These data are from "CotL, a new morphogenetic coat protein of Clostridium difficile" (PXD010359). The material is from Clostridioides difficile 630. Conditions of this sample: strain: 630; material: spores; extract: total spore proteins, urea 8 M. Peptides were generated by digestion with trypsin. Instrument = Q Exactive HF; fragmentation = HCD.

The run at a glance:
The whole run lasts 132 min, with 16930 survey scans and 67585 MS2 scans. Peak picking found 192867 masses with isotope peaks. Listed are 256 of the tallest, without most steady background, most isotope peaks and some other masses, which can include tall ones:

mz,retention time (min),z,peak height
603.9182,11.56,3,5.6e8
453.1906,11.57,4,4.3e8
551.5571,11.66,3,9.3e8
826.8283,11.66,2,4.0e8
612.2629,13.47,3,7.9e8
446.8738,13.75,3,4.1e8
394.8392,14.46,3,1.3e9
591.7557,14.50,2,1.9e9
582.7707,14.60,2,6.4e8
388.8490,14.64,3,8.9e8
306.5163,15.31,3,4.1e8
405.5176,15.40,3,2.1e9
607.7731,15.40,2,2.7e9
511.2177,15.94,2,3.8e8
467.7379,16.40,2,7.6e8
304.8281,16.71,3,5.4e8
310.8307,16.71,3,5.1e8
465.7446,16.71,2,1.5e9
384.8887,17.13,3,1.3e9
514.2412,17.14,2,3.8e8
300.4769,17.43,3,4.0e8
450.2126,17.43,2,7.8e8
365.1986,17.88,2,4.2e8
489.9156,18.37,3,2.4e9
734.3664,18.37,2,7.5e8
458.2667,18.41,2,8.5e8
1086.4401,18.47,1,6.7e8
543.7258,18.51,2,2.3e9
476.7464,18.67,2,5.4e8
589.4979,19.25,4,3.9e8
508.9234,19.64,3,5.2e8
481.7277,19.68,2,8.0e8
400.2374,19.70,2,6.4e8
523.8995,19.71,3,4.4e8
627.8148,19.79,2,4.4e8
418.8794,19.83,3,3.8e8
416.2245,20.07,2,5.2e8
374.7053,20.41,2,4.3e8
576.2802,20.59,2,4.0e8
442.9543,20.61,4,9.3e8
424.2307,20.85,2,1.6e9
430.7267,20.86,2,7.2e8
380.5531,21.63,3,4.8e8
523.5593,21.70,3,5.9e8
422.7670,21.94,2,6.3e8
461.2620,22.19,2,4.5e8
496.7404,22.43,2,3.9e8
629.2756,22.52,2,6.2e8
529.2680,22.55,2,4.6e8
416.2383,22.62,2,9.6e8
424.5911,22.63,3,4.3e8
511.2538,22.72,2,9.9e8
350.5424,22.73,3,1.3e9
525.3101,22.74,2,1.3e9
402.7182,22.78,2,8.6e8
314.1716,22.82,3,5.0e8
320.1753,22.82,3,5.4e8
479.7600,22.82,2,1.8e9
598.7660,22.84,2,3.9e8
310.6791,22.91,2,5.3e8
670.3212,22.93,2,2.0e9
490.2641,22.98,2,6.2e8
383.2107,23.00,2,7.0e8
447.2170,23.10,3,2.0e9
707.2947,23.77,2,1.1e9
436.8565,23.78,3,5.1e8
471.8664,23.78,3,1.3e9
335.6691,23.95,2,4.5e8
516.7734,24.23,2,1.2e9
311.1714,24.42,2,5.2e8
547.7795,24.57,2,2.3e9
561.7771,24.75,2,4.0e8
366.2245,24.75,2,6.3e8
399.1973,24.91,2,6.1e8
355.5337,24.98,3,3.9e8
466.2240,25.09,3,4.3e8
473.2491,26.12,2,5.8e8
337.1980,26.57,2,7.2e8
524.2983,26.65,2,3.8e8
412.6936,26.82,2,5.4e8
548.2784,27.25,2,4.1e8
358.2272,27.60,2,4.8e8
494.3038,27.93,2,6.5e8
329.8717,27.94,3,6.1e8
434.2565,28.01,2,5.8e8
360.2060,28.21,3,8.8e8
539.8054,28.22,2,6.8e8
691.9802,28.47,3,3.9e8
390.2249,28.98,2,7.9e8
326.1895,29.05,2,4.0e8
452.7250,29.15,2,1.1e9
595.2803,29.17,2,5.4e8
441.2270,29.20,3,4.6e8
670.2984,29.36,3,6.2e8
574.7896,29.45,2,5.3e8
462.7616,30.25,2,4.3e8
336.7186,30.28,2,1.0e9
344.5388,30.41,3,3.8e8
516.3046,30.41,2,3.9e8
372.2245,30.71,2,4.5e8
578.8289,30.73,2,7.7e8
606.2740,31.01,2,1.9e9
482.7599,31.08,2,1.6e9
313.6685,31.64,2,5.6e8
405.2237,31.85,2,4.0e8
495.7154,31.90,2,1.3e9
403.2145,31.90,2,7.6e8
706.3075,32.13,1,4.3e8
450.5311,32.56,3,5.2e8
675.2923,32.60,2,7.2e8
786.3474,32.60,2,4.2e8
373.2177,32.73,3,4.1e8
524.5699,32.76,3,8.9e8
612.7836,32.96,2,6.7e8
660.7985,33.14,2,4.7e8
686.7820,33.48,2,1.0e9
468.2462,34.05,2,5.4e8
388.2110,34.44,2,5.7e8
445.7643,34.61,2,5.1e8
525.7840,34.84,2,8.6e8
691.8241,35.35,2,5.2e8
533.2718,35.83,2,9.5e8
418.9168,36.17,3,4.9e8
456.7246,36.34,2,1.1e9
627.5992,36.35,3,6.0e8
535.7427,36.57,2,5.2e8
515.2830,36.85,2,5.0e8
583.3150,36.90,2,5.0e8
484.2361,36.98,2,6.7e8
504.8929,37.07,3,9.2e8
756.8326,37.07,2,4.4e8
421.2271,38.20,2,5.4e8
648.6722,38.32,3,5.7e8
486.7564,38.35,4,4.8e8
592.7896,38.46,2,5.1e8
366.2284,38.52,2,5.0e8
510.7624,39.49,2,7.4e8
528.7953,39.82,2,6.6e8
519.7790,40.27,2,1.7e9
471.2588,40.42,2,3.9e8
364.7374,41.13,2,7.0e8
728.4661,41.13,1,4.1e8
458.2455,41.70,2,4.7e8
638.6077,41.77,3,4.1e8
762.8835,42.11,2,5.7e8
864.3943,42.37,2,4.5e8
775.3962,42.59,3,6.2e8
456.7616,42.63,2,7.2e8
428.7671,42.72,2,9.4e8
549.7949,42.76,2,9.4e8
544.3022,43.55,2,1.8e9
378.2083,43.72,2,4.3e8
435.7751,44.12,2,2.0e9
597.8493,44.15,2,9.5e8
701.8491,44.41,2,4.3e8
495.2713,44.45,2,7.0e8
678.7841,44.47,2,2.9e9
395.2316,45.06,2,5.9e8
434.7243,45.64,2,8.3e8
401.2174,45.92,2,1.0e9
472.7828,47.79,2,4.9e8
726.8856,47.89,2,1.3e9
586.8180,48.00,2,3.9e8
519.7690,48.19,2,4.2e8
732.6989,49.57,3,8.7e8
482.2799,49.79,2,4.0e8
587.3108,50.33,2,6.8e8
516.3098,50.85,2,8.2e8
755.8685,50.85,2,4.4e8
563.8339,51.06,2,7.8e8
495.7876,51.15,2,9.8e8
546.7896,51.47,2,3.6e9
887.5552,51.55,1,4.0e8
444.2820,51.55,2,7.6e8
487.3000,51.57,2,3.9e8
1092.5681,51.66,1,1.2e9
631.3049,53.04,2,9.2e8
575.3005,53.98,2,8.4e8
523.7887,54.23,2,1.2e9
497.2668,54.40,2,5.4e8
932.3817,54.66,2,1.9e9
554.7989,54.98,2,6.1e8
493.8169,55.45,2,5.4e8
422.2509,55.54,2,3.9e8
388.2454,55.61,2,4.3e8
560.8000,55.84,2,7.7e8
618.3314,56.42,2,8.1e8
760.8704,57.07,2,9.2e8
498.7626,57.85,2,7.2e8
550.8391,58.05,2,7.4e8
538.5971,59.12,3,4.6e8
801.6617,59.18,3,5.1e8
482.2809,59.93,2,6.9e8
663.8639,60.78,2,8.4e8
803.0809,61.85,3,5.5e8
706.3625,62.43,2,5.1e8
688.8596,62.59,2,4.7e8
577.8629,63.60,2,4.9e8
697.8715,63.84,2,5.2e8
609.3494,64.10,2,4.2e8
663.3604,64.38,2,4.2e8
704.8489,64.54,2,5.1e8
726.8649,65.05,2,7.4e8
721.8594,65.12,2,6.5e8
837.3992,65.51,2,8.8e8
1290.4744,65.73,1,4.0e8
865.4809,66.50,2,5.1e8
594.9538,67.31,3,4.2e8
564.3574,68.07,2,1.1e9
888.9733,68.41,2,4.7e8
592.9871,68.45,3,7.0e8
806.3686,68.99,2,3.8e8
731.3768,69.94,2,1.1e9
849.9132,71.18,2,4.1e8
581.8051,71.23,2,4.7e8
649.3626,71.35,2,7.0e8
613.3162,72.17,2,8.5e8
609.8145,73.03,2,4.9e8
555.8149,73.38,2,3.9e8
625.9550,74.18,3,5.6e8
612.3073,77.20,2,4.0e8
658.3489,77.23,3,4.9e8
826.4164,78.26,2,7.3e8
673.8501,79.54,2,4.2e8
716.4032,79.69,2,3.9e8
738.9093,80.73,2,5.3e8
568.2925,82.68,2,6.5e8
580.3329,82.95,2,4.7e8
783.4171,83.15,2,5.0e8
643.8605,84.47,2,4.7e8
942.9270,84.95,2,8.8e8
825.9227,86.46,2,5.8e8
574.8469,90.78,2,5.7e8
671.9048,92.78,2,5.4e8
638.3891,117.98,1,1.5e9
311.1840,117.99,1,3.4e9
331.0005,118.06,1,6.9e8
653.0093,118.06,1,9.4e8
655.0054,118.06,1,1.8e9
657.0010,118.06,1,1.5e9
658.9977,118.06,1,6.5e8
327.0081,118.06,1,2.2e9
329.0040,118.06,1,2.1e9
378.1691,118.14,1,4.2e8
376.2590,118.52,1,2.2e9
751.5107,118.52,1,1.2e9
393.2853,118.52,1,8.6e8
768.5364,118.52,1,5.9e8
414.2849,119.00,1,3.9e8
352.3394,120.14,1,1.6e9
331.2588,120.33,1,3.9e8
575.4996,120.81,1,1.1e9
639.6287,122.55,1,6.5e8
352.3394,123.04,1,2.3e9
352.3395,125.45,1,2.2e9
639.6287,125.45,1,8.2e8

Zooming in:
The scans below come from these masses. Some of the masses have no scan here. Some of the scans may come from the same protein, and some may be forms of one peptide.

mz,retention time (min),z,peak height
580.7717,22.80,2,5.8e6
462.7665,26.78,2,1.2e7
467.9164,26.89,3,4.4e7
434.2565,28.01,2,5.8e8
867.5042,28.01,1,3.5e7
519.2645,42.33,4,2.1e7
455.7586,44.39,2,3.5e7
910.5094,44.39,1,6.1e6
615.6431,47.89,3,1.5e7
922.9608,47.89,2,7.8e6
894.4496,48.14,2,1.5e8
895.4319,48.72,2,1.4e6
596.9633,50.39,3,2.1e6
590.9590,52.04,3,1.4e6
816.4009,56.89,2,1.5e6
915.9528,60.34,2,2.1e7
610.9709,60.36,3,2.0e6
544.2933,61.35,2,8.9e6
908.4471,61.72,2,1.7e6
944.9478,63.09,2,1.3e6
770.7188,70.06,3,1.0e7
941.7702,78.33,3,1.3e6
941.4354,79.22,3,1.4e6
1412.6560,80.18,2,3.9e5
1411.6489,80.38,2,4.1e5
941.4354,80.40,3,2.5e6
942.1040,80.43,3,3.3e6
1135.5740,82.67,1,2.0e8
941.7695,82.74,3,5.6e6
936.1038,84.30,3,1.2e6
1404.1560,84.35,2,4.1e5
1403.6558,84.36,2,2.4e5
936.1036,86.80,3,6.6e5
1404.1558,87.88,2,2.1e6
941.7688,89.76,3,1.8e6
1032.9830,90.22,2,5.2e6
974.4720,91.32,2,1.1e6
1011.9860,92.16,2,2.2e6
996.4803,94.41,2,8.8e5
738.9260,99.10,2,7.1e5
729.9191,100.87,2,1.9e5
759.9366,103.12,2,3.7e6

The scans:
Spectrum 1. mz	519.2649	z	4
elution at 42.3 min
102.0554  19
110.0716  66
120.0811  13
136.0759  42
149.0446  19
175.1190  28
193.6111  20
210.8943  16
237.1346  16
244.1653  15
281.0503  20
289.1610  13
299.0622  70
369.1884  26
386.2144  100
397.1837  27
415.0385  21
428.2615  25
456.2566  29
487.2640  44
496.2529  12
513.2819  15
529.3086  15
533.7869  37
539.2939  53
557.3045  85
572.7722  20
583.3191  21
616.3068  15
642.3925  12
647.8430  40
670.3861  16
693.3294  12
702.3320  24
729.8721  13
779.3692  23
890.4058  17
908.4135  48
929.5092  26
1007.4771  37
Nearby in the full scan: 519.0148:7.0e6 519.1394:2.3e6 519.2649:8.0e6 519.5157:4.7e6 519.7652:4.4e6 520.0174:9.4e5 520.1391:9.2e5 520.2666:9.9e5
Potential peptides:
- ERGITISTAHVEYETPNR selected as M+1 [99%]
Peaks accounted for:
175.1190  y1
289.1610  y2
386.2144  y3
193.6111  y3++
487.2640  y4
616.3068  y5
779.3692  y6
908.4135  y7
1007.4771  y8
572.7722  y9++
702.3320  y12++
456.2566  b4
557.3045  b5
670.3861  b6
929.5092  b9
533.7869  b10++
583.3191  b11++
647.8430  b12++
369.1884  y3-NH3
890.4058  y7-H2O
693.3294  y12-H2O++
539.2939  b5-H2O
102.0554  a1
428.2615  a4
529.3086  a5
642.3925  a6
237.1346  HV internal
397.1837  STAH internal
110.0716  H immonium
136.0759  Y immonium

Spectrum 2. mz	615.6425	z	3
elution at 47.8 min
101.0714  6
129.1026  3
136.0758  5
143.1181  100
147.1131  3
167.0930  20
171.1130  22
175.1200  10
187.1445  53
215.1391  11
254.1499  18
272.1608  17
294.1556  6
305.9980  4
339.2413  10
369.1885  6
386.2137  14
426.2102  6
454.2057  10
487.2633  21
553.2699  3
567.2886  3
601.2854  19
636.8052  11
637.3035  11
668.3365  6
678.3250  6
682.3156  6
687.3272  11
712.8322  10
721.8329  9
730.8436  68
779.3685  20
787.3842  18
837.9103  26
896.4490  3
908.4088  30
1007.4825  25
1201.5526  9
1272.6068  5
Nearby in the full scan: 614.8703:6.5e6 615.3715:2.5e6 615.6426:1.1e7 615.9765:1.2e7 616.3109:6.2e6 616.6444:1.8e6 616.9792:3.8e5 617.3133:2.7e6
Potential peptides:
- GITISTAH[+57.0215]VEYETPNR [90%]
Peaks accounted for:
175.1200  y1
386.2137  y3
487.2633  y4
779.3685  y6
908.4088  y7
1007.4825  y8
1201.5526  y9
601.2854  y9++
1272.6068  y10
636.8052  y10++
687.3272  y11++
730.8436  y12++
787.3842  y13++
837.9103  y14++
171.1130  b2
272.1608  b3
369.1885  y3-NH3
678.3250  y11-H2O++
721.8329  y12-H2O++
254.1499  b3-H2O
143.1181  a2
187.1445  IT-CO internal
215.1391  IT internal
294.1556  H[+57.0215]V internal
454.2057  STAH[+57.0215] internal
136.0758  Y immonium
637.3035  y10++ M+1

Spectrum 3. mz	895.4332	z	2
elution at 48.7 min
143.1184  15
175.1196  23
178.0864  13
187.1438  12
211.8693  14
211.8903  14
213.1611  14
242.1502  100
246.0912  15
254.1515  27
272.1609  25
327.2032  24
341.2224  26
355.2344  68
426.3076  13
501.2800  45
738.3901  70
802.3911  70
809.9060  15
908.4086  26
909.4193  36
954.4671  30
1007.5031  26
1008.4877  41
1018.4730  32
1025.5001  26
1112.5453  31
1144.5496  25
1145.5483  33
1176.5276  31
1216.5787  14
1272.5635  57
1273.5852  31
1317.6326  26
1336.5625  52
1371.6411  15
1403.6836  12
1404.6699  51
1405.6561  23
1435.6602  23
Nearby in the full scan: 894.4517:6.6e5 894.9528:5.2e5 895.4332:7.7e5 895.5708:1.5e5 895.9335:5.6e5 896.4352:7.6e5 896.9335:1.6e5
Potential peptides:
- GAILVC[+57.0215]SATDGPM[+15.9949]PQTR [99%]
Peaks accounted for:
175.1196  y1
501.2800  y4
802.3911  y7
1018.4730  y9
1176.5276  y11
1336.5625  y12
242.1502  b3
355.2344  b4
738.3901  y7-CH4SO
954.4671  y9-CH4SO
1025.5001  y10-CH4SO
1272.5635  y12-CH4SO
1371.6411  y13-CH4SO

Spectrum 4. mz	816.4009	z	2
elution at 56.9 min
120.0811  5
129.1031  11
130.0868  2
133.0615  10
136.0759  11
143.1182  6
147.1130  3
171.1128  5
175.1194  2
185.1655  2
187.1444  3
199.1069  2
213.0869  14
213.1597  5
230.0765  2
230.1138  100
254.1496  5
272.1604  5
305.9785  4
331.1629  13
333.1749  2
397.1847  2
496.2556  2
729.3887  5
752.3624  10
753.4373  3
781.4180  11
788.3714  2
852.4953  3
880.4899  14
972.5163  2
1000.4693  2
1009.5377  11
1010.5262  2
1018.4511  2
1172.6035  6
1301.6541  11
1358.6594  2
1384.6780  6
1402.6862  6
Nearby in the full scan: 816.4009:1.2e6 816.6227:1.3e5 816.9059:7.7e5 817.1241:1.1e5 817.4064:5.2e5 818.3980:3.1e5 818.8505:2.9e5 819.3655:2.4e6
Potential peptides:
- GITISTAHVEYETPN [99%]
Peaks accounted for:
133.0615  y1
230.1138  y2
331.1629  y3
171.1128  b2
272.1604  b3
781.4180  b8
880.4899  b9
1009.5377  b10
1172.6035  b11
1301.6541  b12
1402.6862  b13
213.0869  y2-NH3
254.1496  b3-H2O
496.2556  b10-H2O++
1384.6780  b13-H2O
143.1182  a2
852.4953  a9
199.1069  TP internal
397.1847  STAH internal
136.0759  Y immonium

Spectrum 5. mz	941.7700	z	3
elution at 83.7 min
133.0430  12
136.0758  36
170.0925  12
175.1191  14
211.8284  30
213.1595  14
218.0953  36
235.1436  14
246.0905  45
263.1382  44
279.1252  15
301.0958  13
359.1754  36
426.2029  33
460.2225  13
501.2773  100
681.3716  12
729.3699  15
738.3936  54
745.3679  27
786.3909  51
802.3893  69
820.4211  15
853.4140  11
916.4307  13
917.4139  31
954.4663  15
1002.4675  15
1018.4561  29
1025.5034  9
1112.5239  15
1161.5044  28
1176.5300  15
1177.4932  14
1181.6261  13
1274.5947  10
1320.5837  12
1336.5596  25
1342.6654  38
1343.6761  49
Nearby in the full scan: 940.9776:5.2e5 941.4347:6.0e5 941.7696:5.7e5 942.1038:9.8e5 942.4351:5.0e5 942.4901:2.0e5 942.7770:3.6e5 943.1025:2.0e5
Potential peptides:
- NMITGAAQMDGAILVC[+57.0215]SATDGPM[+15.9949]PQTR selected as M+1 [99%]
Peaks accounted for:
175.1191  y1
501.2773  y4
745.3679  y6
802.3893  y7
917.4139  y8
1018.4561  y9
1176.5300  y11
1336.5596  y12
246.0905  b2
359.1754  b3
460.2225  b4
1161.5044  b12
1274.5947  b13
681.3716  y6-CH4SO
738.3936  y7-CH4SO
853.4140  y8-CH4SO
954.4663  y9-CH4SO
1025.5034  y10-CH4SO
218.0953  a2
213.1595  LV internal
133.0430  C(cam) immonium

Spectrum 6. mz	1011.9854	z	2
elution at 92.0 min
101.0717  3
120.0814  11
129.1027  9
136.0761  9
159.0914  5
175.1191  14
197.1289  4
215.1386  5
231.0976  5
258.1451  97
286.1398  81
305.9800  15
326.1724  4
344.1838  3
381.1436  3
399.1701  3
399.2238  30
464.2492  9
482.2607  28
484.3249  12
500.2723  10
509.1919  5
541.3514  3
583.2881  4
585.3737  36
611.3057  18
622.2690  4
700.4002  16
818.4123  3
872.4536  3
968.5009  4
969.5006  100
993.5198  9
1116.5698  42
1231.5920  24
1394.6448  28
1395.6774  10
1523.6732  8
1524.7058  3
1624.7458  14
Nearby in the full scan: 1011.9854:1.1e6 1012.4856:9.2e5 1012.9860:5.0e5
Potential peptides:
- [+57.0215]-DLLTEYDFPGDDTPIVR [70%]
Peaks accounted for:
175.1191  y1
484.3249  y4
585.3737  y5
700.4002  y6
872.4536  y8
969.5006  y9
1116.5698  y10
1231.5920  y11
1624.7458  y14
286.1398  b2
399.2238  b3
500.2723  b4
482.2607  b4-H2O
611.3057  b5-H2O
258.1451  a2
197.1289  LT-H2O internal
215.1386  LT internal
231.0976  TE internal
326.1724  LTE-H2O internal
344.1838  LTE internal
509.1919  TEYD internal
120.0814  F immonium
136.0761  Y immonium

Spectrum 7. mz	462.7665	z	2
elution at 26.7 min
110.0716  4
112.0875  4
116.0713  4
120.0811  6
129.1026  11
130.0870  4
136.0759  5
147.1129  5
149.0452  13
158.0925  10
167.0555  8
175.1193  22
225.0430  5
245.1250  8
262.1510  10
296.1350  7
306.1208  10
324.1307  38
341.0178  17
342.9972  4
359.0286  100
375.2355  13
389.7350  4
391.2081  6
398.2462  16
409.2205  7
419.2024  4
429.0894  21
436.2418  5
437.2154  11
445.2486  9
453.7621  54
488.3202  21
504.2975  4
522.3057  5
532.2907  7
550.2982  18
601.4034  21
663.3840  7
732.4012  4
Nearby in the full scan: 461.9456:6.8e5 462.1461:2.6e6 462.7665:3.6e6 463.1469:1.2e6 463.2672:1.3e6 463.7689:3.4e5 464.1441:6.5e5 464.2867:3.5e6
Potential peptides:
- EH[+57.0215]ILLSR [75%]
Peaks accounted for:
175.1193  y1
262.1510  y2
375.2355  y3
488.3202  y4
601.4034  y5
398.2462  y6++
324.1307  b2
437.2154  b3
550.2982  b4
663.3840  b5
158.0925  y1-NH3
245.1250  y2-NH3
389.7350  y6-NH3++
306.1208  b2-H2O
419.2024  b3-H2O
532.2907  b4-H2O
732.4012  b6-H2O
296.1350  a2
409.2205  a3
522.3057  a4
453.7621  prec-H2O++
110.0716  H immonium
112.0875  R-NH3 immonium

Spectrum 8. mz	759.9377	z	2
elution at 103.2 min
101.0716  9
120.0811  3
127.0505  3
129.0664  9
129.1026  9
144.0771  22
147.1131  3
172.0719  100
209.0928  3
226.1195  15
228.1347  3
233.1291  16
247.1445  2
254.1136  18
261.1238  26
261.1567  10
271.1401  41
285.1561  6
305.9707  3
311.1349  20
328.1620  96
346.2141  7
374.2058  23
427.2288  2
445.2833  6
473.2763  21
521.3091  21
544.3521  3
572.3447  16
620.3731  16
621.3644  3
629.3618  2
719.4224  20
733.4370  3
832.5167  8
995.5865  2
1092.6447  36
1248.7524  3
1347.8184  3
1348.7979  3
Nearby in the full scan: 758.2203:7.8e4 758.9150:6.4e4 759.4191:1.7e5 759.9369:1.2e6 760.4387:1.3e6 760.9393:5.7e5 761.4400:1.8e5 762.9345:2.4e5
Potential peptides:
- [+43.0058]-QVGVPYIVVFLNK [90%]
Peaks accounted for:
147.1131  y1
261.1567  y2
521.3091  y4
620.3731  y5
995.5865  y8
1092.6447  y9
1248.7524  y11
1347.8184  y12
172.0719  b1
271.1401  b2
328.1620  b3
427.2288  b4
129.1026  y1-H2O
254.1136  b2-NH3
311.1349  b3-NH3
144.0771  a1
228.1347  LN internal
233.1291  PY-CO internal
247.1445  VF internal
261.1238  PY internal
346.2141  VVF internal
374.2058  PYI internal
473.2763  VPYI internal
572.3447  PYIVV internal
101.0716  Q immonium
120.0811  F immonium

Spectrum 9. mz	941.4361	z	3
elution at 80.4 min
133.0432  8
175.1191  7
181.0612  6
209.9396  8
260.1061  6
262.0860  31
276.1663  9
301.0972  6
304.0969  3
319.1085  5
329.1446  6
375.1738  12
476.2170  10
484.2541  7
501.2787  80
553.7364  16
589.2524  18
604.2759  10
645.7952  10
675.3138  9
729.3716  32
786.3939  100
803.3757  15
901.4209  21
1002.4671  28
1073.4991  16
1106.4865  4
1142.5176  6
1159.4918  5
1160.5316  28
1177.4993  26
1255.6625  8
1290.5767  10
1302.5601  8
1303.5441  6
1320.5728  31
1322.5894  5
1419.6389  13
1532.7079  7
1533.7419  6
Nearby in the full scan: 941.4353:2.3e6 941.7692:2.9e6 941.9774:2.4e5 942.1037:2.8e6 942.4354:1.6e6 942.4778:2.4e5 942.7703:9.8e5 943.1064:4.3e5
Potential peptides:
- NM[+15.9949]ITGAAQMDGAILVC[+57.0215]SATDGPMPQTR [99%]
Peaks accounted for:
175.1191  y1
276.1663  y2
501.2787  y4
729.3716  y6
786.3939  y7
901.4209  y8
1002.4671  y9
1073.4991  y10
1160.5316  y11
1320.5728  y12
1419.6389  y13
1532.7079  y14
262.0860  b2
375.1738  b3
476.2170  b4
604.2759  b6
675.3138  b7
803.3757  b8
1177.4993  b12
1290.5767  b13
484.2541  y4-NH3
1142.5176  y11-H2O
1302.5601  y12-H2O
1303.5441  y12-NH3
1159.4918  b12-H2O
260.1061  QM internal
301.0972  C[+57.0215]SA-H2O internal
304.0969  MDG internal
319.1085  C[+57.0215]SA internal
133.0432  C(cam) immonium

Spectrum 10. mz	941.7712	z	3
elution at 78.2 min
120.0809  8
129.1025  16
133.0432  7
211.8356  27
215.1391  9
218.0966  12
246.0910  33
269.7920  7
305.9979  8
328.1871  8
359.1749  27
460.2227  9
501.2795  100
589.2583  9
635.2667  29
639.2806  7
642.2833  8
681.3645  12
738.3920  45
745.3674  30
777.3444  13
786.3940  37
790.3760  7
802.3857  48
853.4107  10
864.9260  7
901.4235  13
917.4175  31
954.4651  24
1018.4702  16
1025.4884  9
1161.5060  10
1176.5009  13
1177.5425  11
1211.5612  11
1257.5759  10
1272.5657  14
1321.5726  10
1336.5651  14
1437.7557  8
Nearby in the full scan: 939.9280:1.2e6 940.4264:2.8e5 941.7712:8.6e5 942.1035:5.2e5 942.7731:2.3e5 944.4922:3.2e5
Potential peptides:
- NMITGAAQMDGAILVC[+57.0215]SATDGPM[+15.9949]PQTR selected as M+1 [90%]
Peaks accounted for:
501.2795  y4
745.3674  y6
802.3857  y7
917.4175  y8
1018.4702  y9
1336.5651  y12
246.0910  b2
359.1749  b3
460.2227  b4
1161.5060  b12
681.3645  y6-CH4SO
738.3920  y7-CH4SO
954.4651  y9-CH4SO
1272.5657  y12-CH4SO
218.0966  a2
215.1391  IT internal
133.0432  C(cam) immonium

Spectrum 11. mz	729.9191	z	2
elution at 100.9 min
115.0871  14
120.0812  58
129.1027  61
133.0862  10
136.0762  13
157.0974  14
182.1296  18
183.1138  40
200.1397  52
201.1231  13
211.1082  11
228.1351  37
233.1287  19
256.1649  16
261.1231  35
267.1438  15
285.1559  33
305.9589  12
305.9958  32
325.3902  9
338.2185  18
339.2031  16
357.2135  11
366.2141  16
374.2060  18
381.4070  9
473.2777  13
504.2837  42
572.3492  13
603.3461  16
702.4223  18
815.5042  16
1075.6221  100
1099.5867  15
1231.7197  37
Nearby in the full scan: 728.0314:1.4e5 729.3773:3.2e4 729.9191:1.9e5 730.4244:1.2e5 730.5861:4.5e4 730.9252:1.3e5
Potential peptides:
- QVGVPYIVVFLN[-17.0265]K [75%]
Peaks accounted for:
357.2135  y3
504.2837  y4
603.3461  y5
702.4223  y6
815.5042  y7
1075.6221  y9
1231.7197  y11
228.1351  b2
285.1559  b3
129.1027  y1-H2O
339.2031  y3-H2O
211.1082  b2-NH3
267.1438  b3-H2O
366.2141  b4-H2O
200.1397  a2
157.0974  VG internal
233.1287  PY-CO internal
256.1649  VGV internal
261.1231  PY internal
374.2060  PYI internal
473.2777  VPYI internal
572.3492  PYIVV internal
120.0812  F immonium
136.0762  Y immonium

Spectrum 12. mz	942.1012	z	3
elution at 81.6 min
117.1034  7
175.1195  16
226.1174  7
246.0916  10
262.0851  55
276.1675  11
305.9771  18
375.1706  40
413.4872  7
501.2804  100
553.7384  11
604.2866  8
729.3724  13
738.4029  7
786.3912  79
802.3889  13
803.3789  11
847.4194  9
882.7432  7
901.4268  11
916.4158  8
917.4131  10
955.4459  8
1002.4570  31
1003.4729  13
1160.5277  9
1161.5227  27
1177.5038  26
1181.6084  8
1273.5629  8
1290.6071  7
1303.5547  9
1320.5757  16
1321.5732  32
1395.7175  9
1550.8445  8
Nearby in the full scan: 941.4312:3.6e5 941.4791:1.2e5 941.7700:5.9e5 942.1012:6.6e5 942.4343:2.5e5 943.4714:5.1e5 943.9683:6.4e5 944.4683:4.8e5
Potential peptides:
- NM[+15.9949]ITGAAQMDGAILVC[+57.0215]SATDGPMPQTR selected as M+2 [99%]
Peaks accounted for:
175.1195  y1
276.1675  y2
501.2804  y4
729.3724  y6
786.3912  y7
901.4268  y8
1002.4570  y9
1160.5277  y11
1320.5757  y12
262.0851  b2
375.1706  b3
604.2866  b6
803.3789  b8
1177.5038  b12
1290.6071  b13
1303.5547  y12-NH3
916.4158  b9-H2O
1273.5629  b13-NH3
226.1174  PQ internal
917.4131  b9-H2O M+1
1161.5227  y11 M+1
1321.5732  y12 M+1

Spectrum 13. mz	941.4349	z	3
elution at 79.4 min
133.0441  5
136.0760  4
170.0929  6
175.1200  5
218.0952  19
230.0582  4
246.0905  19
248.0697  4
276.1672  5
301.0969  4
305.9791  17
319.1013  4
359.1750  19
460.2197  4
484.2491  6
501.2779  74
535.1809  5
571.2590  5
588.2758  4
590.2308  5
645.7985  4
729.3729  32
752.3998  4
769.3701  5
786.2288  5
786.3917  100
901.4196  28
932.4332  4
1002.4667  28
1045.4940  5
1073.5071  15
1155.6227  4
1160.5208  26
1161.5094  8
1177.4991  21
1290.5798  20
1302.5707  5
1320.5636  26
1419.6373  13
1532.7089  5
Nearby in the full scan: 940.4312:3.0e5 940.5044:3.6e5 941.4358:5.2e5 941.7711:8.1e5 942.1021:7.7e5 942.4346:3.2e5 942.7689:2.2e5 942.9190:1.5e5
The same precursor as scan 9. A modification may sit on another residue here, which would move the fragments between the two sites. Shared peaks include that scan's y6, y7, y8, y9, y10, y12, y13 and y14.
Potential peptides:
- NMITGAAQM[+15.9949]DGAILVC[+57.0215]SATDGPMPQTR [99%]
Peaks accounted for:
175.1200  y1
276.1672  y2
501.2779  y4
729.3729  y6
786.3917  y7
901.4196  y8
1002.4667  y9
1073.5071  y10
1320.5636  y12
1419.6373  y13
1532.7089  y14
246.0905  b2
359.1750  b3
460.2197  b4
588.2758  b6
1177.4991  b12
1290.5798  b13
484.2491  y4-NH3
1302.5707  y12-H2O
571.2590  b6-NH3
769.3701  b8-H2O
218.0952  a2
230.0582  C[+57.0215]S-H2O internal
248.0697  C[+57.0215]S internal
133.0441  C(cam) immonium

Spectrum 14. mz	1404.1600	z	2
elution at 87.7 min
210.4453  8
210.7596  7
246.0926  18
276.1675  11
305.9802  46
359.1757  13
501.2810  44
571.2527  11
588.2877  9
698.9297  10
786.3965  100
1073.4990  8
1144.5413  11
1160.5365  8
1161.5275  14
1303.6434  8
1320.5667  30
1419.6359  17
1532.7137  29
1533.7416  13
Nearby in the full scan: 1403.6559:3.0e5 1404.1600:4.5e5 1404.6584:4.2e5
Potential peptides:
- NMITGAAQMDGAILVC[+57.0215]SATDGPMPQTR selected as M+1 [90%]
Peaks accounted for:
276.1675  y2
501.2810  y4
786.3965  y7
1073.4990  y10
1160.5365  y11
1320.5667  y12
1419.6359  y13
1532.7137  y14
246.0926  b2
359.1757  b3
588.2877  b6
571.2527  b6-NH3

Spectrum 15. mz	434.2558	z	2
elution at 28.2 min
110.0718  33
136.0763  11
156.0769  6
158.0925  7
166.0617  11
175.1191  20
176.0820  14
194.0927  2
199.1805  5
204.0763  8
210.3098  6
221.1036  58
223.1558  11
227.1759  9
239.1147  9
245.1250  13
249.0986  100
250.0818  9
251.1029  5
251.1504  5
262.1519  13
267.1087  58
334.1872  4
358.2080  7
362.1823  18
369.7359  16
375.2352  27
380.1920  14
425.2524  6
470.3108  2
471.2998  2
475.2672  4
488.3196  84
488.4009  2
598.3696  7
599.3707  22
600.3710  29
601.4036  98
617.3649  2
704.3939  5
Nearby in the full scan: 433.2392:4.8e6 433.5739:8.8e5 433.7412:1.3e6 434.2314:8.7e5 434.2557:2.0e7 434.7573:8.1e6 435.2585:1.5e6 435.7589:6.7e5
Potential peptides:
- EHILLSR [99%]
Peaks accounted for:
175.1191  y1
262.1519  y2
375.2352  y3
488.3196  y4
601.4036  y5
369.7359  y6++
267.1087  b2
380.1920  b3
158.0925  y1-NH3
245.1250  y2-NH3
358.2080  y3-NH3
470.3108  y4-H2O
249.0986  b2-H2O
362.1823  b3-H2O
475.2672  b4-H2O
239.1147  a2
425.2524  prec-H2O++
199.1805  IL-CO internal
223.1558  HI-CO internal
227.1759  IL internal
251.1504  HI internal
110.0718  H immonium

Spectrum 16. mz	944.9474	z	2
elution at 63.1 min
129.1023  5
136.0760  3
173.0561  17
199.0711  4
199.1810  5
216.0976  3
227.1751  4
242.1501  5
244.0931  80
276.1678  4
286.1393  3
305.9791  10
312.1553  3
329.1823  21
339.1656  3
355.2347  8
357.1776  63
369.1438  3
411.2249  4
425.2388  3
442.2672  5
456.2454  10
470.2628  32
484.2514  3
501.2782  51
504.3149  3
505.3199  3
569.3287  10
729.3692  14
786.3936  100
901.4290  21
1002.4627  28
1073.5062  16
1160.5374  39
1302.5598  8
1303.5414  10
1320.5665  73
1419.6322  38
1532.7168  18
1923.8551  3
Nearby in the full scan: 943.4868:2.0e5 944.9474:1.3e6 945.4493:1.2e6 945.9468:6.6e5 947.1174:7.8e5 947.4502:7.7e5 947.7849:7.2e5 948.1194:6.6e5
Against scan 13, this peptide measures about 933.40 Da lighter. Shared peaks include scan 13's y4, y7, y8, y9, y10, y12, y13 and y14. Shifted by that mass: scan 13's b12 to 244.0931 (b3 here), b13 to 357.1776 (b4 here).
Potential peptides:
- DGAILVC[+57.0215]SATDGPMPQTR [99%]
Peaks accounted for:
276.1678  y2
501.2782  y4
786.3936  y7
901.4290  y8
1002.4627  y9
1073.5062  y10
1320.5665  y12
1419.6322  y13
1532.7168  y14
173.0561  b2
244.0931  b3
357.1776  b4
470.2628  b5
569.3287  b6
729.3692  b7
1160.5374  b12
484.2514  y4-NH3
1302.5598  y12-H2O
1303.5414  y12-NH3
339.1656  b4-H2O
216.0976  a3
329.1823  a4
442.2672  a5
199.1810  IL-CO internal
227.1751  IL internal
242.1501  GAI internal
355.2347  GAIL internal

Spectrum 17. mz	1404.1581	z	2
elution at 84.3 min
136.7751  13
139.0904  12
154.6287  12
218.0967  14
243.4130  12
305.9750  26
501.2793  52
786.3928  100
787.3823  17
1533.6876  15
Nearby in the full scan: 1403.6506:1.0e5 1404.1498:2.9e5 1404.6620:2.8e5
Potential peptides:
- NMITGAAQMDGAILVC[+57.0215]SATDGPMPQTR selected as M+1 [60%]
Peaks accounted for:
501.2793  y4
786.3928  y7
787.3823  b8
218.0967  a2

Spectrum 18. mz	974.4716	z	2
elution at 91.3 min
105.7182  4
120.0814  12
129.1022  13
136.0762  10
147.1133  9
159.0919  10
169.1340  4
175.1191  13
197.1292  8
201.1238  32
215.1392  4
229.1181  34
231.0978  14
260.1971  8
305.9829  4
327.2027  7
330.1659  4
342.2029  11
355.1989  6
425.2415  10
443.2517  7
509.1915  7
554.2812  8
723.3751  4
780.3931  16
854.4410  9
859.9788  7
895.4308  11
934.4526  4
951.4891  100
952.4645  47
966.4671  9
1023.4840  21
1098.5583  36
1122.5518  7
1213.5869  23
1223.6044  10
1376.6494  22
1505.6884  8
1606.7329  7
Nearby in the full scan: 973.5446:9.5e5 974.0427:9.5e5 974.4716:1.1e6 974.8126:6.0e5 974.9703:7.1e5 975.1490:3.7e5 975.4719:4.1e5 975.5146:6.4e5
Potential peptides:
- DLLTEYDFPGDD[-18.0106]TPIVR [40%]
- DLLTEYDFPGD[-18.0106]DTPIVR [40%]
- DLLTEYDFPGDDT[-18.0106]PIVR [5%]
Peaks accounted for under the best match:
175.1191  y1
854.4410  y8
951.4891  y9
1098.5583  y10
1213.5869  y11
1376.6494  y12
1505.6884  y13
1606.7329  y14
229.1181  b2
342.2029  b3
443.2517  b4
780.3931  y7-NH3
425.2415  b4-H2O
554.2812  b5-H2O
201.1238  a2
197.1292  LT-H2O internal
215.1392  LT internal
231.0978  TE internal
509.1915  TEYD internal
120.0814  F immonium
136.0762  Y immonium

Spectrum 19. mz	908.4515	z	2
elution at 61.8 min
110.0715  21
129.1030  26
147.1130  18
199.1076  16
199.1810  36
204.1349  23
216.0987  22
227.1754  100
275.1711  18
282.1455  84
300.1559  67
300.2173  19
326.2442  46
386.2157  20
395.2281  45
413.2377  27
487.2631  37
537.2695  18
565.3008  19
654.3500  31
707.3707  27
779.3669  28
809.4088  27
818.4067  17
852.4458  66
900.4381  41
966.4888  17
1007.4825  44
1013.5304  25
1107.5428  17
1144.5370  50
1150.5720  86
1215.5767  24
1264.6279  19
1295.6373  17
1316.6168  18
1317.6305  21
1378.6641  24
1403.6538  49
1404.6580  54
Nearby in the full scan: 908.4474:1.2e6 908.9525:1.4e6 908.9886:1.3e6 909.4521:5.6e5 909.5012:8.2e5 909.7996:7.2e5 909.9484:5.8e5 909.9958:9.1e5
Compared with scan 2, this peptide measures about 29.02 Da lighter. The peaks in common include scan 2's y3, y4, y6 and y8.
Potential peptides:
- [+27.9949]-GITISTAHVEYETPNR [80%]
Peaks accounted for:
386.2157  y3
487.2631  y4
779.3669  y6
1007.4825  y8
1144.5370  y9
1215.5767  y10
1316.6168  y11
1403.6538  y12
199.1076  b2
300.1559  b3
413.2377  b4
809.4088  b8
282.1455  b3-H2O
395.2281  b4-H2O
654.3500  b7-H2O
110.0715  H immonium
1317.6305  y11 M+1
1404.6580  y12 M+1

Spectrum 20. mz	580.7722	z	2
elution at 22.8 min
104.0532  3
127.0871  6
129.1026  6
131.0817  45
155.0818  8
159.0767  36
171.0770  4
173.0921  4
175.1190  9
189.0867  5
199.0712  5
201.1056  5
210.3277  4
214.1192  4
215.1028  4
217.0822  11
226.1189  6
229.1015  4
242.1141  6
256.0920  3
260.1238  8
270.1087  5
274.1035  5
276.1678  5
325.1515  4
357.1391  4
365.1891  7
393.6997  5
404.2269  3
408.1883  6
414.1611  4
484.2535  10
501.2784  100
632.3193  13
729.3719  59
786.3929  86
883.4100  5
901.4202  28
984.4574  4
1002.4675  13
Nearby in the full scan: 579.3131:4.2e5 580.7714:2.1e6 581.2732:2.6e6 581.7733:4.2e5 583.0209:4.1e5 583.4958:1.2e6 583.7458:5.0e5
Compared with scan 16, this peptide measures about 728.35 Da lighter. The peaks in common include that scan's y2, y4, y7, y8 and y9.
Potential peptides:
- SATDGPMPQTR [99%]
Peaks accounted for:
175.1190  y1
276.1678  y2
404.2269  y3
501.2784  y4
632.3193  y5
729.3719  y6
365.1891  y6++
786.3929  y7
393.6997  y7++
901.4202  y8
1002.4675  y9
159.0767  b2
260.1238  b3
484.2535  y4-NH3
883.4100  y8-H2O
984.4574  y9-H2O
242.1141  b3-H2O
357.1391  b4-H2O
414.1611  b5-H2O
131.0817  a2
127.0871  GP-CO internal
155.0818  GP internal
173.0921  AT internal
189.0867  TD-CO internal
199.0712  TD-H2O internal
201.1056  PM-CO internal
217.0822  TD internal
226.1189  PQ internal
229.1015  PM internal
256.0920  TDG-H2O internal
270.1087  DGP internal
274.1035  TDG internal
104.0532  M immonium

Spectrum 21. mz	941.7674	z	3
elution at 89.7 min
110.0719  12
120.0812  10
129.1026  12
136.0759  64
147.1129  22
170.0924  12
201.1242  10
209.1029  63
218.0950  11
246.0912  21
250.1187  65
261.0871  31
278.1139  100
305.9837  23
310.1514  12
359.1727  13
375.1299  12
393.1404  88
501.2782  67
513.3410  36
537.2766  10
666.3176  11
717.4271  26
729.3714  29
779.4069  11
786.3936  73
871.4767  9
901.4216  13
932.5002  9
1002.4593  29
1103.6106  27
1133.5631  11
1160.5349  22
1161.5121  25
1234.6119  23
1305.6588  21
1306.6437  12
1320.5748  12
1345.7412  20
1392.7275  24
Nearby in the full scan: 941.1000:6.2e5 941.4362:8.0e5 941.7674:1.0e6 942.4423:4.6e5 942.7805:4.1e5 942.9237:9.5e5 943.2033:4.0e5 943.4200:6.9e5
Potential peptides:
- NMITGAAQM[+15.9949]DGAILVC[+57.0215]SATDGPMPQTR selected as M+1 [85%]
- NMITGAAQ[+0.9840]M[+15.9949]DGAILVC[+57.0215]SATDGPMPQTR [5%]
Peaks accounted for under the best match:
501.2782  y4
729.3714  y6
786.3936  y7
901.4216  y8
1002.4593  y9
1160.5349  y11
1320.5748  y12
246.0912  b2
359.1727  b3
218.0950  a2

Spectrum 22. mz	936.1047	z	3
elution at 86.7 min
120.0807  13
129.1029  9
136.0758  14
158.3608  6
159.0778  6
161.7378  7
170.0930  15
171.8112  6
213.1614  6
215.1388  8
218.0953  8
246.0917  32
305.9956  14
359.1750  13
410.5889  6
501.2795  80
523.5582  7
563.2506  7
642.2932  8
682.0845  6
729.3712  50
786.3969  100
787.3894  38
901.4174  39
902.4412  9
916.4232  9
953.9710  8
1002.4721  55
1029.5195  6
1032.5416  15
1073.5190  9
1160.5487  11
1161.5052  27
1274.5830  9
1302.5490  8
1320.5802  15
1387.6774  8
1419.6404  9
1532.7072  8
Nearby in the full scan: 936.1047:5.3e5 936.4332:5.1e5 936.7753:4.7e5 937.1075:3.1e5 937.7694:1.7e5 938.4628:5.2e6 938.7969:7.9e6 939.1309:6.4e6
Against scan 13, this peptide measures about 15.99 Da lighter. Shared peaks include scan 13's y6, y7, y8, y9, y10, y12, y13 and y14. Shifted by that mass: that scan's b12 to 1161.5052, b13 to 1274.5830.
Potential peptides:
- NMITGAAQMDGAILVC[+57.0215]SATDGPMPQTR [99%]
Peaks accounted for:
501.2795  y4
729.3712  y6
786.3969  y7
901.4174  y8
1002.4721  y9
1073.5190  y10
1160.5487  y11
1320.5802  y12
1419.6404  y13
1532.7072  y14
246.0917  b2
359.1750  b3
787.3894  b8
1161.5052  b12
1274.5830  b13
1387.6774  b14
1302.5490  y12-H2O
642.2932  b7-NH3
218.0953  a2
159.0778  TG internal
213.1614  LV internal
215.1388  IT internal

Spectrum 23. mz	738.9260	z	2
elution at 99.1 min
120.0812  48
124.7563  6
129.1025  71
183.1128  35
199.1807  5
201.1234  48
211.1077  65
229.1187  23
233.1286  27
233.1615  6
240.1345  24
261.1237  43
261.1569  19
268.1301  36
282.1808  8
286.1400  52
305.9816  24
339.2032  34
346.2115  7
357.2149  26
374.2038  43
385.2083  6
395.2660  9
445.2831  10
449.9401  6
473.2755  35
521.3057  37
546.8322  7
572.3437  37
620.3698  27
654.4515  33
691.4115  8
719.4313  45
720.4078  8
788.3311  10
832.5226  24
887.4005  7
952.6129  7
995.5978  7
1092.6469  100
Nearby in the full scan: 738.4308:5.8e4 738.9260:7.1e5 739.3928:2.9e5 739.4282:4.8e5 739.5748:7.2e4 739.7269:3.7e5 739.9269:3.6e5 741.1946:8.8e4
Against scan 8, the neutral mass is about 42.02 Da lighter. Recurring here: scan 8's y2, y4, y5, y8 and y9. Shifted by that mass: scan 8's b2 to 229.1187, b3 to 286.1400, b4 to 385.2083.
Potential peptides:
- Q[+0.9840]VGVPYIVVFLNK [99%]
Peaks accounted for:
261.1569  y2
521.3057  y4
620.3698  y5
719.4313  y6
832.5226  y7
995.5978  y8
1092.6469  y9
546.8322  y9++
229.1187  b2
286.1400  b3
385.2083  b4
129.1025  y1-H2O
357.2149  y3-NH3
211.1077  b2-H2O
268.1301  b3-H2O
201.1234  a2
233.1286  PY-CO internal
261.1237  PY internal
346.2115  VVF internal
473.2755  VPYI internal
572.3437  PYIVV internal
120.0812  F immonium

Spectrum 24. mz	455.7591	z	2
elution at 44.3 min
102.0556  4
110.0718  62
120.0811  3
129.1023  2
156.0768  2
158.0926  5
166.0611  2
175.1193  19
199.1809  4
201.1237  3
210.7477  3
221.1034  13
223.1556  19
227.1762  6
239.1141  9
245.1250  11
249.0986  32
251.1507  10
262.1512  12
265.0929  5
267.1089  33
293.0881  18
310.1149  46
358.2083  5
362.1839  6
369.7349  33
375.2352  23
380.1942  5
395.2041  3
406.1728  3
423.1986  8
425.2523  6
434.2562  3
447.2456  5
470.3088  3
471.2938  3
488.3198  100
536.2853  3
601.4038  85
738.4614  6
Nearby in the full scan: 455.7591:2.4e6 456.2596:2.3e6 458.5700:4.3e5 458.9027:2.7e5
Against scan 15, this peptide measures about 43.01 Da heavier. Shared peaks include scan 15's y1, y2, y3, y4, y5 and y6++. Moved by the same mass: scan 15's b2 to 310.1149, b3 to 423.1986.
Potential peptides:
- [+43.0058]-EHILLSR [90%]
Peaks accounted for:
175.1193  y1
262.1512  y2
375.2352  y3
488.3198  y4
601.4038  y5
738.4614  y6
369.7349  y6++
310.1149  b2
423.1986  b3
536.2853  b4
158.0926  y1-NH3
245.1250  y2-NH3
358.2083  y3-NH3
470.3088  y4-H2O
471.2938  y4-NH3
395.2041  a3
447.2456  prec-NH3++
199.1809  IL-CO internal
201.1237  LS internal
223.1556  HI-CO internal
227.1762  IL internal
251.1507  HI internal
102.0556  E immonium
110.0718  H immonium

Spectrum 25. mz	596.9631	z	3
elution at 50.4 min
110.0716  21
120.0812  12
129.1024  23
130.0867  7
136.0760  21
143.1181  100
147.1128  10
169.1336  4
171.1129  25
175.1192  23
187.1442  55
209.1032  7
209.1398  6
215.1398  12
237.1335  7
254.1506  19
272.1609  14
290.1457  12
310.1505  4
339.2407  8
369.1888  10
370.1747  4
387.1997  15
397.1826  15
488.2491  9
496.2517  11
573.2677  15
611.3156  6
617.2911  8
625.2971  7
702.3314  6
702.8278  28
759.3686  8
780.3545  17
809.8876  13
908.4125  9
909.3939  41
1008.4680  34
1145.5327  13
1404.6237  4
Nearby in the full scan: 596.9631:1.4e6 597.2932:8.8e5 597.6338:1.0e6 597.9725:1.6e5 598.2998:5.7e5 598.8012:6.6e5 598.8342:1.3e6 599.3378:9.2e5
Against scan 2, the neutral mass is about 56.04 Da lighter. Recurring here: that scan's b2, b3 and y1. Shifted by that mass, divided by the ion's charge: that scan's y9 to 1145.5327, y9++ to 573.2677, y12++ to 702.8278, y13++ to 759.3686, y14++ to 809.8876.
Potential peptides:
- GITISTAHVEYETPN[+0.9840]R [99%]
Peaks accounted for:
175.1192  y1
290.1457  y2
387.1997  y3
488.2491  y4
617.2911  y5
780.3545  y6
909.3939  y7
1008.4680  y8
1145.5327  y9
573.2677  y9++
1404.6237  y12
702.8278  y12++
759.3686  y13++
809.8876  y14++
171.1129  b2
272.1609  b3
369.1888  y3-H2O
370.1747  y3-NH3
254.1506  b3-H2O
143.1181  a2
187.1442  IT-CO internal
209.1032  AH internal
209.1398  HV-CO internal
215.1398  IT internal
237.1335  HV internal
310.1505  TAH internal
397.1826  STAH internal
110.0716  H immonium
136.0760  Y immonium

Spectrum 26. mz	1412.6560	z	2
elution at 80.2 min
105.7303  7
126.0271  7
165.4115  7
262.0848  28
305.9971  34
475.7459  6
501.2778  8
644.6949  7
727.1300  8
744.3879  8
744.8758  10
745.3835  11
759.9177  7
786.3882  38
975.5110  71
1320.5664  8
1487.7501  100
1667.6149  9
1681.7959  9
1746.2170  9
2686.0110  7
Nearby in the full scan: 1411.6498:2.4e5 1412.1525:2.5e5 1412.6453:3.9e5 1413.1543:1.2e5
Potential peptides:
- NM[+15.9949]ITGAAQMDGAILVC[+57.0215]SATDGPMPQTR selected as M+2 [55%]
Peaks accounted for:
501.2778  y4
786.3882  y7
1320.5664  y12
262.0848  b2

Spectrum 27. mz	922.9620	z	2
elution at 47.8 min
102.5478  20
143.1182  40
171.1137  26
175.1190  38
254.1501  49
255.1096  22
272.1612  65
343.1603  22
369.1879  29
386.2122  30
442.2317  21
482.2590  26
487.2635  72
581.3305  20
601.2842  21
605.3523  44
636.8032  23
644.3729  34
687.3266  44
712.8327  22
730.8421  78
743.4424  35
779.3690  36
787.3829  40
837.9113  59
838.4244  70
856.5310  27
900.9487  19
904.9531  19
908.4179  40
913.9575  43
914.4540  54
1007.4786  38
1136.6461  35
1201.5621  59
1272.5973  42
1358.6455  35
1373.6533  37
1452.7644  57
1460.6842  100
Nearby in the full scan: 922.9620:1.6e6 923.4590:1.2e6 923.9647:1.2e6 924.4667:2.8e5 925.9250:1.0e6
The same neutral mass as scan 2, in a different charge state and at about the same time. Shared peaks include scan 2's y9, y9++, y10, y10++, y11++, y12++, y13++ and y14++.
Potential peptides:
- GITISTAH[+57.0215]VEYETPNR [90%]
Peaks accounted for:
175.1190  y1
386.2122  y3
487.2635  y4
779.3690  y6
908.4179  y7
1007.4786  y8
1201.5621  y9
601.2842  y9++
1272.5973  y10
636.8032  y10++
1373.6533  y11
687.3266  y11++
1460.6842  y12
730.8421  y12++
787.3829  y13++
837.9113  y14++
171.1137  b2
272.1612  b3
1358.6455  b12
369.1879  y3-NH3
254.1501  b3-H2O
143.1182  a2
913.9575  prec-H2O++
914.4540  prec-NH3++

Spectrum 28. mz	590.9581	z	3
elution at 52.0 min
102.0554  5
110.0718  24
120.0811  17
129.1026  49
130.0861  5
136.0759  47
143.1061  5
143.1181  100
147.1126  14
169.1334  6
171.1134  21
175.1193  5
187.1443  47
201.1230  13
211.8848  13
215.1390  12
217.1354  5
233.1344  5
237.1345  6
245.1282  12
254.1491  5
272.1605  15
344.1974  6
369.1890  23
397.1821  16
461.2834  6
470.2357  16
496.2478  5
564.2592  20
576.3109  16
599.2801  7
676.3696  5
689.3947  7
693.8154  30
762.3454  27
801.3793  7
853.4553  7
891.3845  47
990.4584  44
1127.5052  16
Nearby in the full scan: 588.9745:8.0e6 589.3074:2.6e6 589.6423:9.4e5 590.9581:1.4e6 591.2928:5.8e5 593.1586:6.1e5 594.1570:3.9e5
Against scan 2, this peptide measures about 74.05 Da lighter. The peaks in common include that scan's b2, b3 and y1. Shifted by that mass, divided by the ion's charge: that scan's y9 to 1127.5052, y9++ to 564.2592, y12++ to 693.8154.
Potential peptides:
- GITISTAHVEYETPN[-17.0265]R [75%]
Peaks accounted for:
175.1193  y1
369.1890  y3
470.2357  y4
599.2801  y5
762.3454  y6
891.3845  y7
990.4584  y8
1127.5052  y9
564.2592  y9++
693.8154  y12++
171.1134  b2
272.1605  b3
254.1491  b3-H2O
143.1181  a2
187.1443  IT-CO internal
201.1230  IS internal
215.1390  IT internal
237.1345  HV internal
397.1821  STAH internal
102.0554  E immonium
110.0718  H immonium
136.0759  Y immonium

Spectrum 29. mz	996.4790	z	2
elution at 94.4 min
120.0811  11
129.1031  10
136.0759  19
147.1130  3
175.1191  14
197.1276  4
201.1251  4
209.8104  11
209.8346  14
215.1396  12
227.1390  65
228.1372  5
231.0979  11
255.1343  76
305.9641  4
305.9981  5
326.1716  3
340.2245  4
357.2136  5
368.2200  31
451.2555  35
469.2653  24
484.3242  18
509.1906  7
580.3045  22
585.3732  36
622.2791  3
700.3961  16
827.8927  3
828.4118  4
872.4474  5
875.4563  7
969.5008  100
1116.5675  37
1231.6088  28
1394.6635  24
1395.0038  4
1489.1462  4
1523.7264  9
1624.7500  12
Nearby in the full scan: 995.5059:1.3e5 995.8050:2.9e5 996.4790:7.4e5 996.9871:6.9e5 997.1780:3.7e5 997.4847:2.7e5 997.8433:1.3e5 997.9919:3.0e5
Potential peptides:
- [+26.0157]-DLLTEYDFPGDDTPIVR [85%]
Peaks accounted for:
175.1191  y1
484.3242  y4
585.3732  y5
700.3961  y6
872.4474  y8
969.5008  y9
1116.5675  y10
1231.6088  y11
1394.6635  y12
1624.7500  y14
255.1343  b2
368.2200  b3
469.2653  b4
451.2555  b4-H2O
580.3045  b5-H2O
227.1390  a2
340.2245  a3
197.1276  LT-H2O internal
215.1396  LT internal
231.0979  TE internal
509.1906  TEYD internal
120.0811  F immonium
136.0759  Y immonium

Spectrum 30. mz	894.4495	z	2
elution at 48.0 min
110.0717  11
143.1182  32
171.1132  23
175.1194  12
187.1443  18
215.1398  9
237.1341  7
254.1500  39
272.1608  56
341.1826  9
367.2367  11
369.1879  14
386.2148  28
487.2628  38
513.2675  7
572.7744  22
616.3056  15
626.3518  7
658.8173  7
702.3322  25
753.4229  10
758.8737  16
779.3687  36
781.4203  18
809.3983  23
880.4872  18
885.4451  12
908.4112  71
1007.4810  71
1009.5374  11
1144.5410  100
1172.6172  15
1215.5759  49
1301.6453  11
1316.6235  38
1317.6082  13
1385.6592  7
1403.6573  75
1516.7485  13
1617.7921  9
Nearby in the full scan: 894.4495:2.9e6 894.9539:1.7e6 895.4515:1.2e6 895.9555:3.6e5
Against scan 2, the neutral mass is about 57.02 Da lighter. Shared peaks include that scan's b2, b3, y1, y3, y4, y6, y7 and y8. Moved by the same mass, divided by the ion's charge: scan 2's y9 to 1144.5410, y9++ to 572.7744, y10 to 1215.5759, y11++ to 658.8173, y12++ to 702.3322.
Potential peptides:
- GITISTAHVEYETPNR [99%]
Peaks accounted for:
175.1194  y1
386.2148  y3
487.2628  y4
616.3056  y5
779.3687  y6
908.4112  y7
1007.4810  y8
1144.5410  y9
572.7744  y9++
1215.5759  y10
1316.6235  y11
658.8173  y11++
1403.6573  y12
702.3322  y12++
1516.7485  y13
758.8737  y13++
1617.7921  y14
809.3983  y14++
171.1132  b2
272.1608  b3
781.4203  b8
880.4872  b9
1009.5374  b10
1301.6453  b12
369.1879  y3-NH3
1385.6592  y12-H2O
254.1500  b3-H2O
367.2367  b4-H2O
626.3518  b7-H2O
143.1182  a2
753.4229  a8
885.4451  prec-H2O++
187.1443  IT-CO internal
215.1398  IT internal
237.1341  HV internal
110.0717  H immonium

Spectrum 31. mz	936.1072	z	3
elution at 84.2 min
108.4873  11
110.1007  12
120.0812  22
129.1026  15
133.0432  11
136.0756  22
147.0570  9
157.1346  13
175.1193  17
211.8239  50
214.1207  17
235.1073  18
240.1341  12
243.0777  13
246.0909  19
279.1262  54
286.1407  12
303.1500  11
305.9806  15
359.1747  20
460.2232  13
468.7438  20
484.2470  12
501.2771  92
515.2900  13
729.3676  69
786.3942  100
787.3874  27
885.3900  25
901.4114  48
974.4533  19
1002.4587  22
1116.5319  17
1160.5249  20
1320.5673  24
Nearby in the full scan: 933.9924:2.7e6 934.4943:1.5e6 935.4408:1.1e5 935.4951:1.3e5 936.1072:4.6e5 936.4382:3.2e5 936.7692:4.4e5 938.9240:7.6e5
The same precursor as scan 22, but 3 min earlier. Recurring here: that scan's b8, y4, y6, y7, y8, y9, y11 and y12.
Potential peptides:
- NMITGAAQMDGAILVC[+57.0215]SATDGPMPQTR [90%]
Peaks accounted for:
175.1193  y1
501.2771  y4
729.3676  y6
786.3942  y7
901.4114  y8
1002.4587  y9
1160.5249  y11
1320.5673  y12
246.0909  b2
359.1747  b3
460.2232  b4
787.3874  b8
484.2470  y4-NH3
133.0432  C(cam) immonium

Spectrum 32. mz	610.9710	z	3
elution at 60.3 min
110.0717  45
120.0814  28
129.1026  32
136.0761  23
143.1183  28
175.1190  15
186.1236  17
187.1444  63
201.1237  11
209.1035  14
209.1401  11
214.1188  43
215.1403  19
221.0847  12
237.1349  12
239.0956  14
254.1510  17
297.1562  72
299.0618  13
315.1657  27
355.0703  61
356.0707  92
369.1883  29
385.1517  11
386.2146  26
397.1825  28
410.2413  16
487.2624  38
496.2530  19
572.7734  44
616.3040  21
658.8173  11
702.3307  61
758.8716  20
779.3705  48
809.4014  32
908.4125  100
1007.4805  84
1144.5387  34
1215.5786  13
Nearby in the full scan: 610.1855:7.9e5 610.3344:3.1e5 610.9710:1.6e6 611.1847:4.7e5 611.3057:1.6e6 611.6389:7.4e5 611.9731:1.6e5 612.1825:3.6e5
Compared with scan 2, this peptide measures about 14.01 Da lighter. The peaks in common include scan 2's y1, y3, y4, y6, y7 and y8.
Potential peptides:
- [+43.0058]-GITISTAHVEYETPNR [85%]
Peaks accounted for:
175.1190  y1
386.2146  y3
487.2624  y4
616.3040  y5
779.3705  y6
908.4125  y7
1007.4805  y8
1144.5387  y9
572.7734  y9++
658.8173  y11++
702.3307  y12++
758.8716  y13++
809.4014  y14++
214.1188  b2
315.1657  b3
369.1883  y3-NH3
297.1562  b3-H2O
410.2413  b4-H2O
186.1236  a2
187.1444  IT-CO internal
201.1237  IS internal
209.1035  AH internal
209.1401  HV-CO internal
215.1403  IT internal
237.1349  HV internal
397.1825  STAH internal
110.0717  H immonium
136.0761  Y immonium

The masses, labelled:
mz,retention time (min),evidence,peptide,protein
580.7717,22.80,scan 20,SATDGPMPQTR,tuf1
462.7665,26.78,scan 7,EH[+57.0215]ILLSR (uncertain),"tuf1, if the peptide is right"
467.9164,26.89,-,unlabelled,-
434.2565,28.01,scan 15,EHILLSR,tuf1
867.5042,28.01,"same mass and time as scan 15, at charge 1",EHILLSR,tuf1
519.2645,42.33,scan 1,ERGITISTAHVEYETPNR selected as M+1,tuf1
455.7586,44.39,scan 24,[+43.0058]-EHILLSR,tuf1
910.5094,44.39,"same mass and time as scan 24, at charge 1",[+43.0058]-EHILLSR,tuf1
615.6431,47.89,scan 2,GITISTAH[+57.0215]VEYETPNR,tuf1
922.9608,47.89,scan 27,GITISTAH[+57.0215]VEYETPNR,tuf1
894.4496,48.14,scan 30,GITISTAHVEYETPNR,tuf1
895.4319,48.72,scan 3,GAILVC[+57.0215]SATDGPM[+15.9949]PQTR,tuf1
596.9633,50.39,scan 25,GITISTAHVEYETPN[+0.9840]R,tuf1
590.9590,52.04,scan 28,GITISTAHVEYETPN[-17.0265]R (uncertain),"tuf1, if the peptide is right"
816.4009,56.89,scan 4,GITISTAHVEYETPN,tuf1
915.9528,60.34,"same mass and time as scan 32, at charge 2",[+43.0058]-GITISTAHVEYETPNR,tuf1
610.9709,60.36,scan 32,[+43.0058]-GITISTAHVEYETPNR,tuf1
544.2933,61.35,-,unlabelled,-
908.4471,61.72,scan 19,[+27.9949]-GITISTAHVEYETPNR (uncertain),"tuf1, if the peptide is right"
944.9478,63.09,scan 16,DGAILVC[+57.0215]SATDGPMPQTR,tuf1
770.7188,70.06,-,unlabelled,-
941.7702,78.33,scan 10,NMITGAAQMDGAILVC[+57.0215]SATDGPM[+15.9949]PQTR selected as M+1,tuf1
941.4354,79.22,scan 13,NMITGAAQM[+15.9949]DGAILVC[+57.0215]SATDGPMPQTR,tuf1
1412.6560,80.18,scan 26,NM[+15.9949]ITGAAQMDGAILVC[+57.0215]SATDGPMPQTR selected as M+2 (uncertain),"tuf1, if the peptide is right"
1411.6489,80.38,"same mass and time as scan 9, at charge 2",NM[+15.9949]ITGAAQMDGAILVC[+57.0215]SATDGPMPQTR,tuf1
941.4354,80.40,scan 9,NM[+15.9949]ITGAAQMDGAILVC[+57.0215]SATDGPMPQTR,tuf1
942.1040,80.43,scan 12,NM[+15.9949]ITGAAQMDGAILVC[+57.0215]SATDGPMPQTR selected as M+2,tuf1
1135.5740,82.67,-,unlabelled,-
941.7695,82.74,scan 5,NMITGAAQMDGAILVC[+57.0215]SATDGPM[+15.9949]PQTR selected as M+1,tuf1
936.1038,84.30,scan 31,NMITGAAQMDGAILVC[+57.0215]SATDGPMPQTR,tuf1
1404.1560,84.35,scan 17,NMITGAAQMDGAILVC[+57.0215]SATDGPMPQTR selected as M+1 (uncertain),"tuf1, if the peptide is right"
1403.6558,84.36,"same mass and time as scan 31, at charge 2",NMITGAAQMDGAILVC[+57.0215]SATDGPMPQTR,tuf1
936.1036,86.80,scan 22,NMITGAAQMDGAILVC[+57.0215]SATDGPMPQTR,tuf1
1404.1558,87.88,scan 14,NMITGAAQMDGAILVC[+57.0215]SATDGPMPQTR selected as M+1,tuf1
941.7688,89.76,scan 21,NMITGAAQM[+15.9949]DGAILVC[+57.0215]SATDGPMPQTR selected as M+1,tuf1
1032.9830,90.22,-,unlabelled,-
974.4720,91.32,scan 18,DLLTEYDFPGDD[-18.0106]TPIVR (site uncertain),tuf1
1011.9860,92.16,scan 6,[+57.0215]-DLLTEYDFPGDDTPIVR (uncertain),"tuf1, if the peptide is right"
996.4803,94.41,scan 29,[+26.0157]-DLLTEYDFPGDDTPIVR,tuf1
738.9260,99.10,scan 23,Q[+0.9840]VGVPYIVVFLNK,tuf1
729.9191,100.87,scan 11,QVGVPYIVVFLN[-17.0265]K (uncertain),"tuf1, if the peptide is right"
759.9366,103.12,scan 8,[+43.0058]-QVGVPYIVVFLNK,tuf1

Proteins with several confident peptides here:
- Scans 1, 2, 3, 4, 5, 8, 9, 10, 12, 13, 14, 15, 16, 18, 20, 21, 22, 23, 24, 25, 27, 29, 30, 31 and 32: 10 peptides of Elongation factor Tu (tuf1, Q18CE4). These scans cover residues 59-76, 92-138 and 157-173 of its 397 residues. Scans 6, 7, 11, 17, 19, 26 and 28 may belong here too.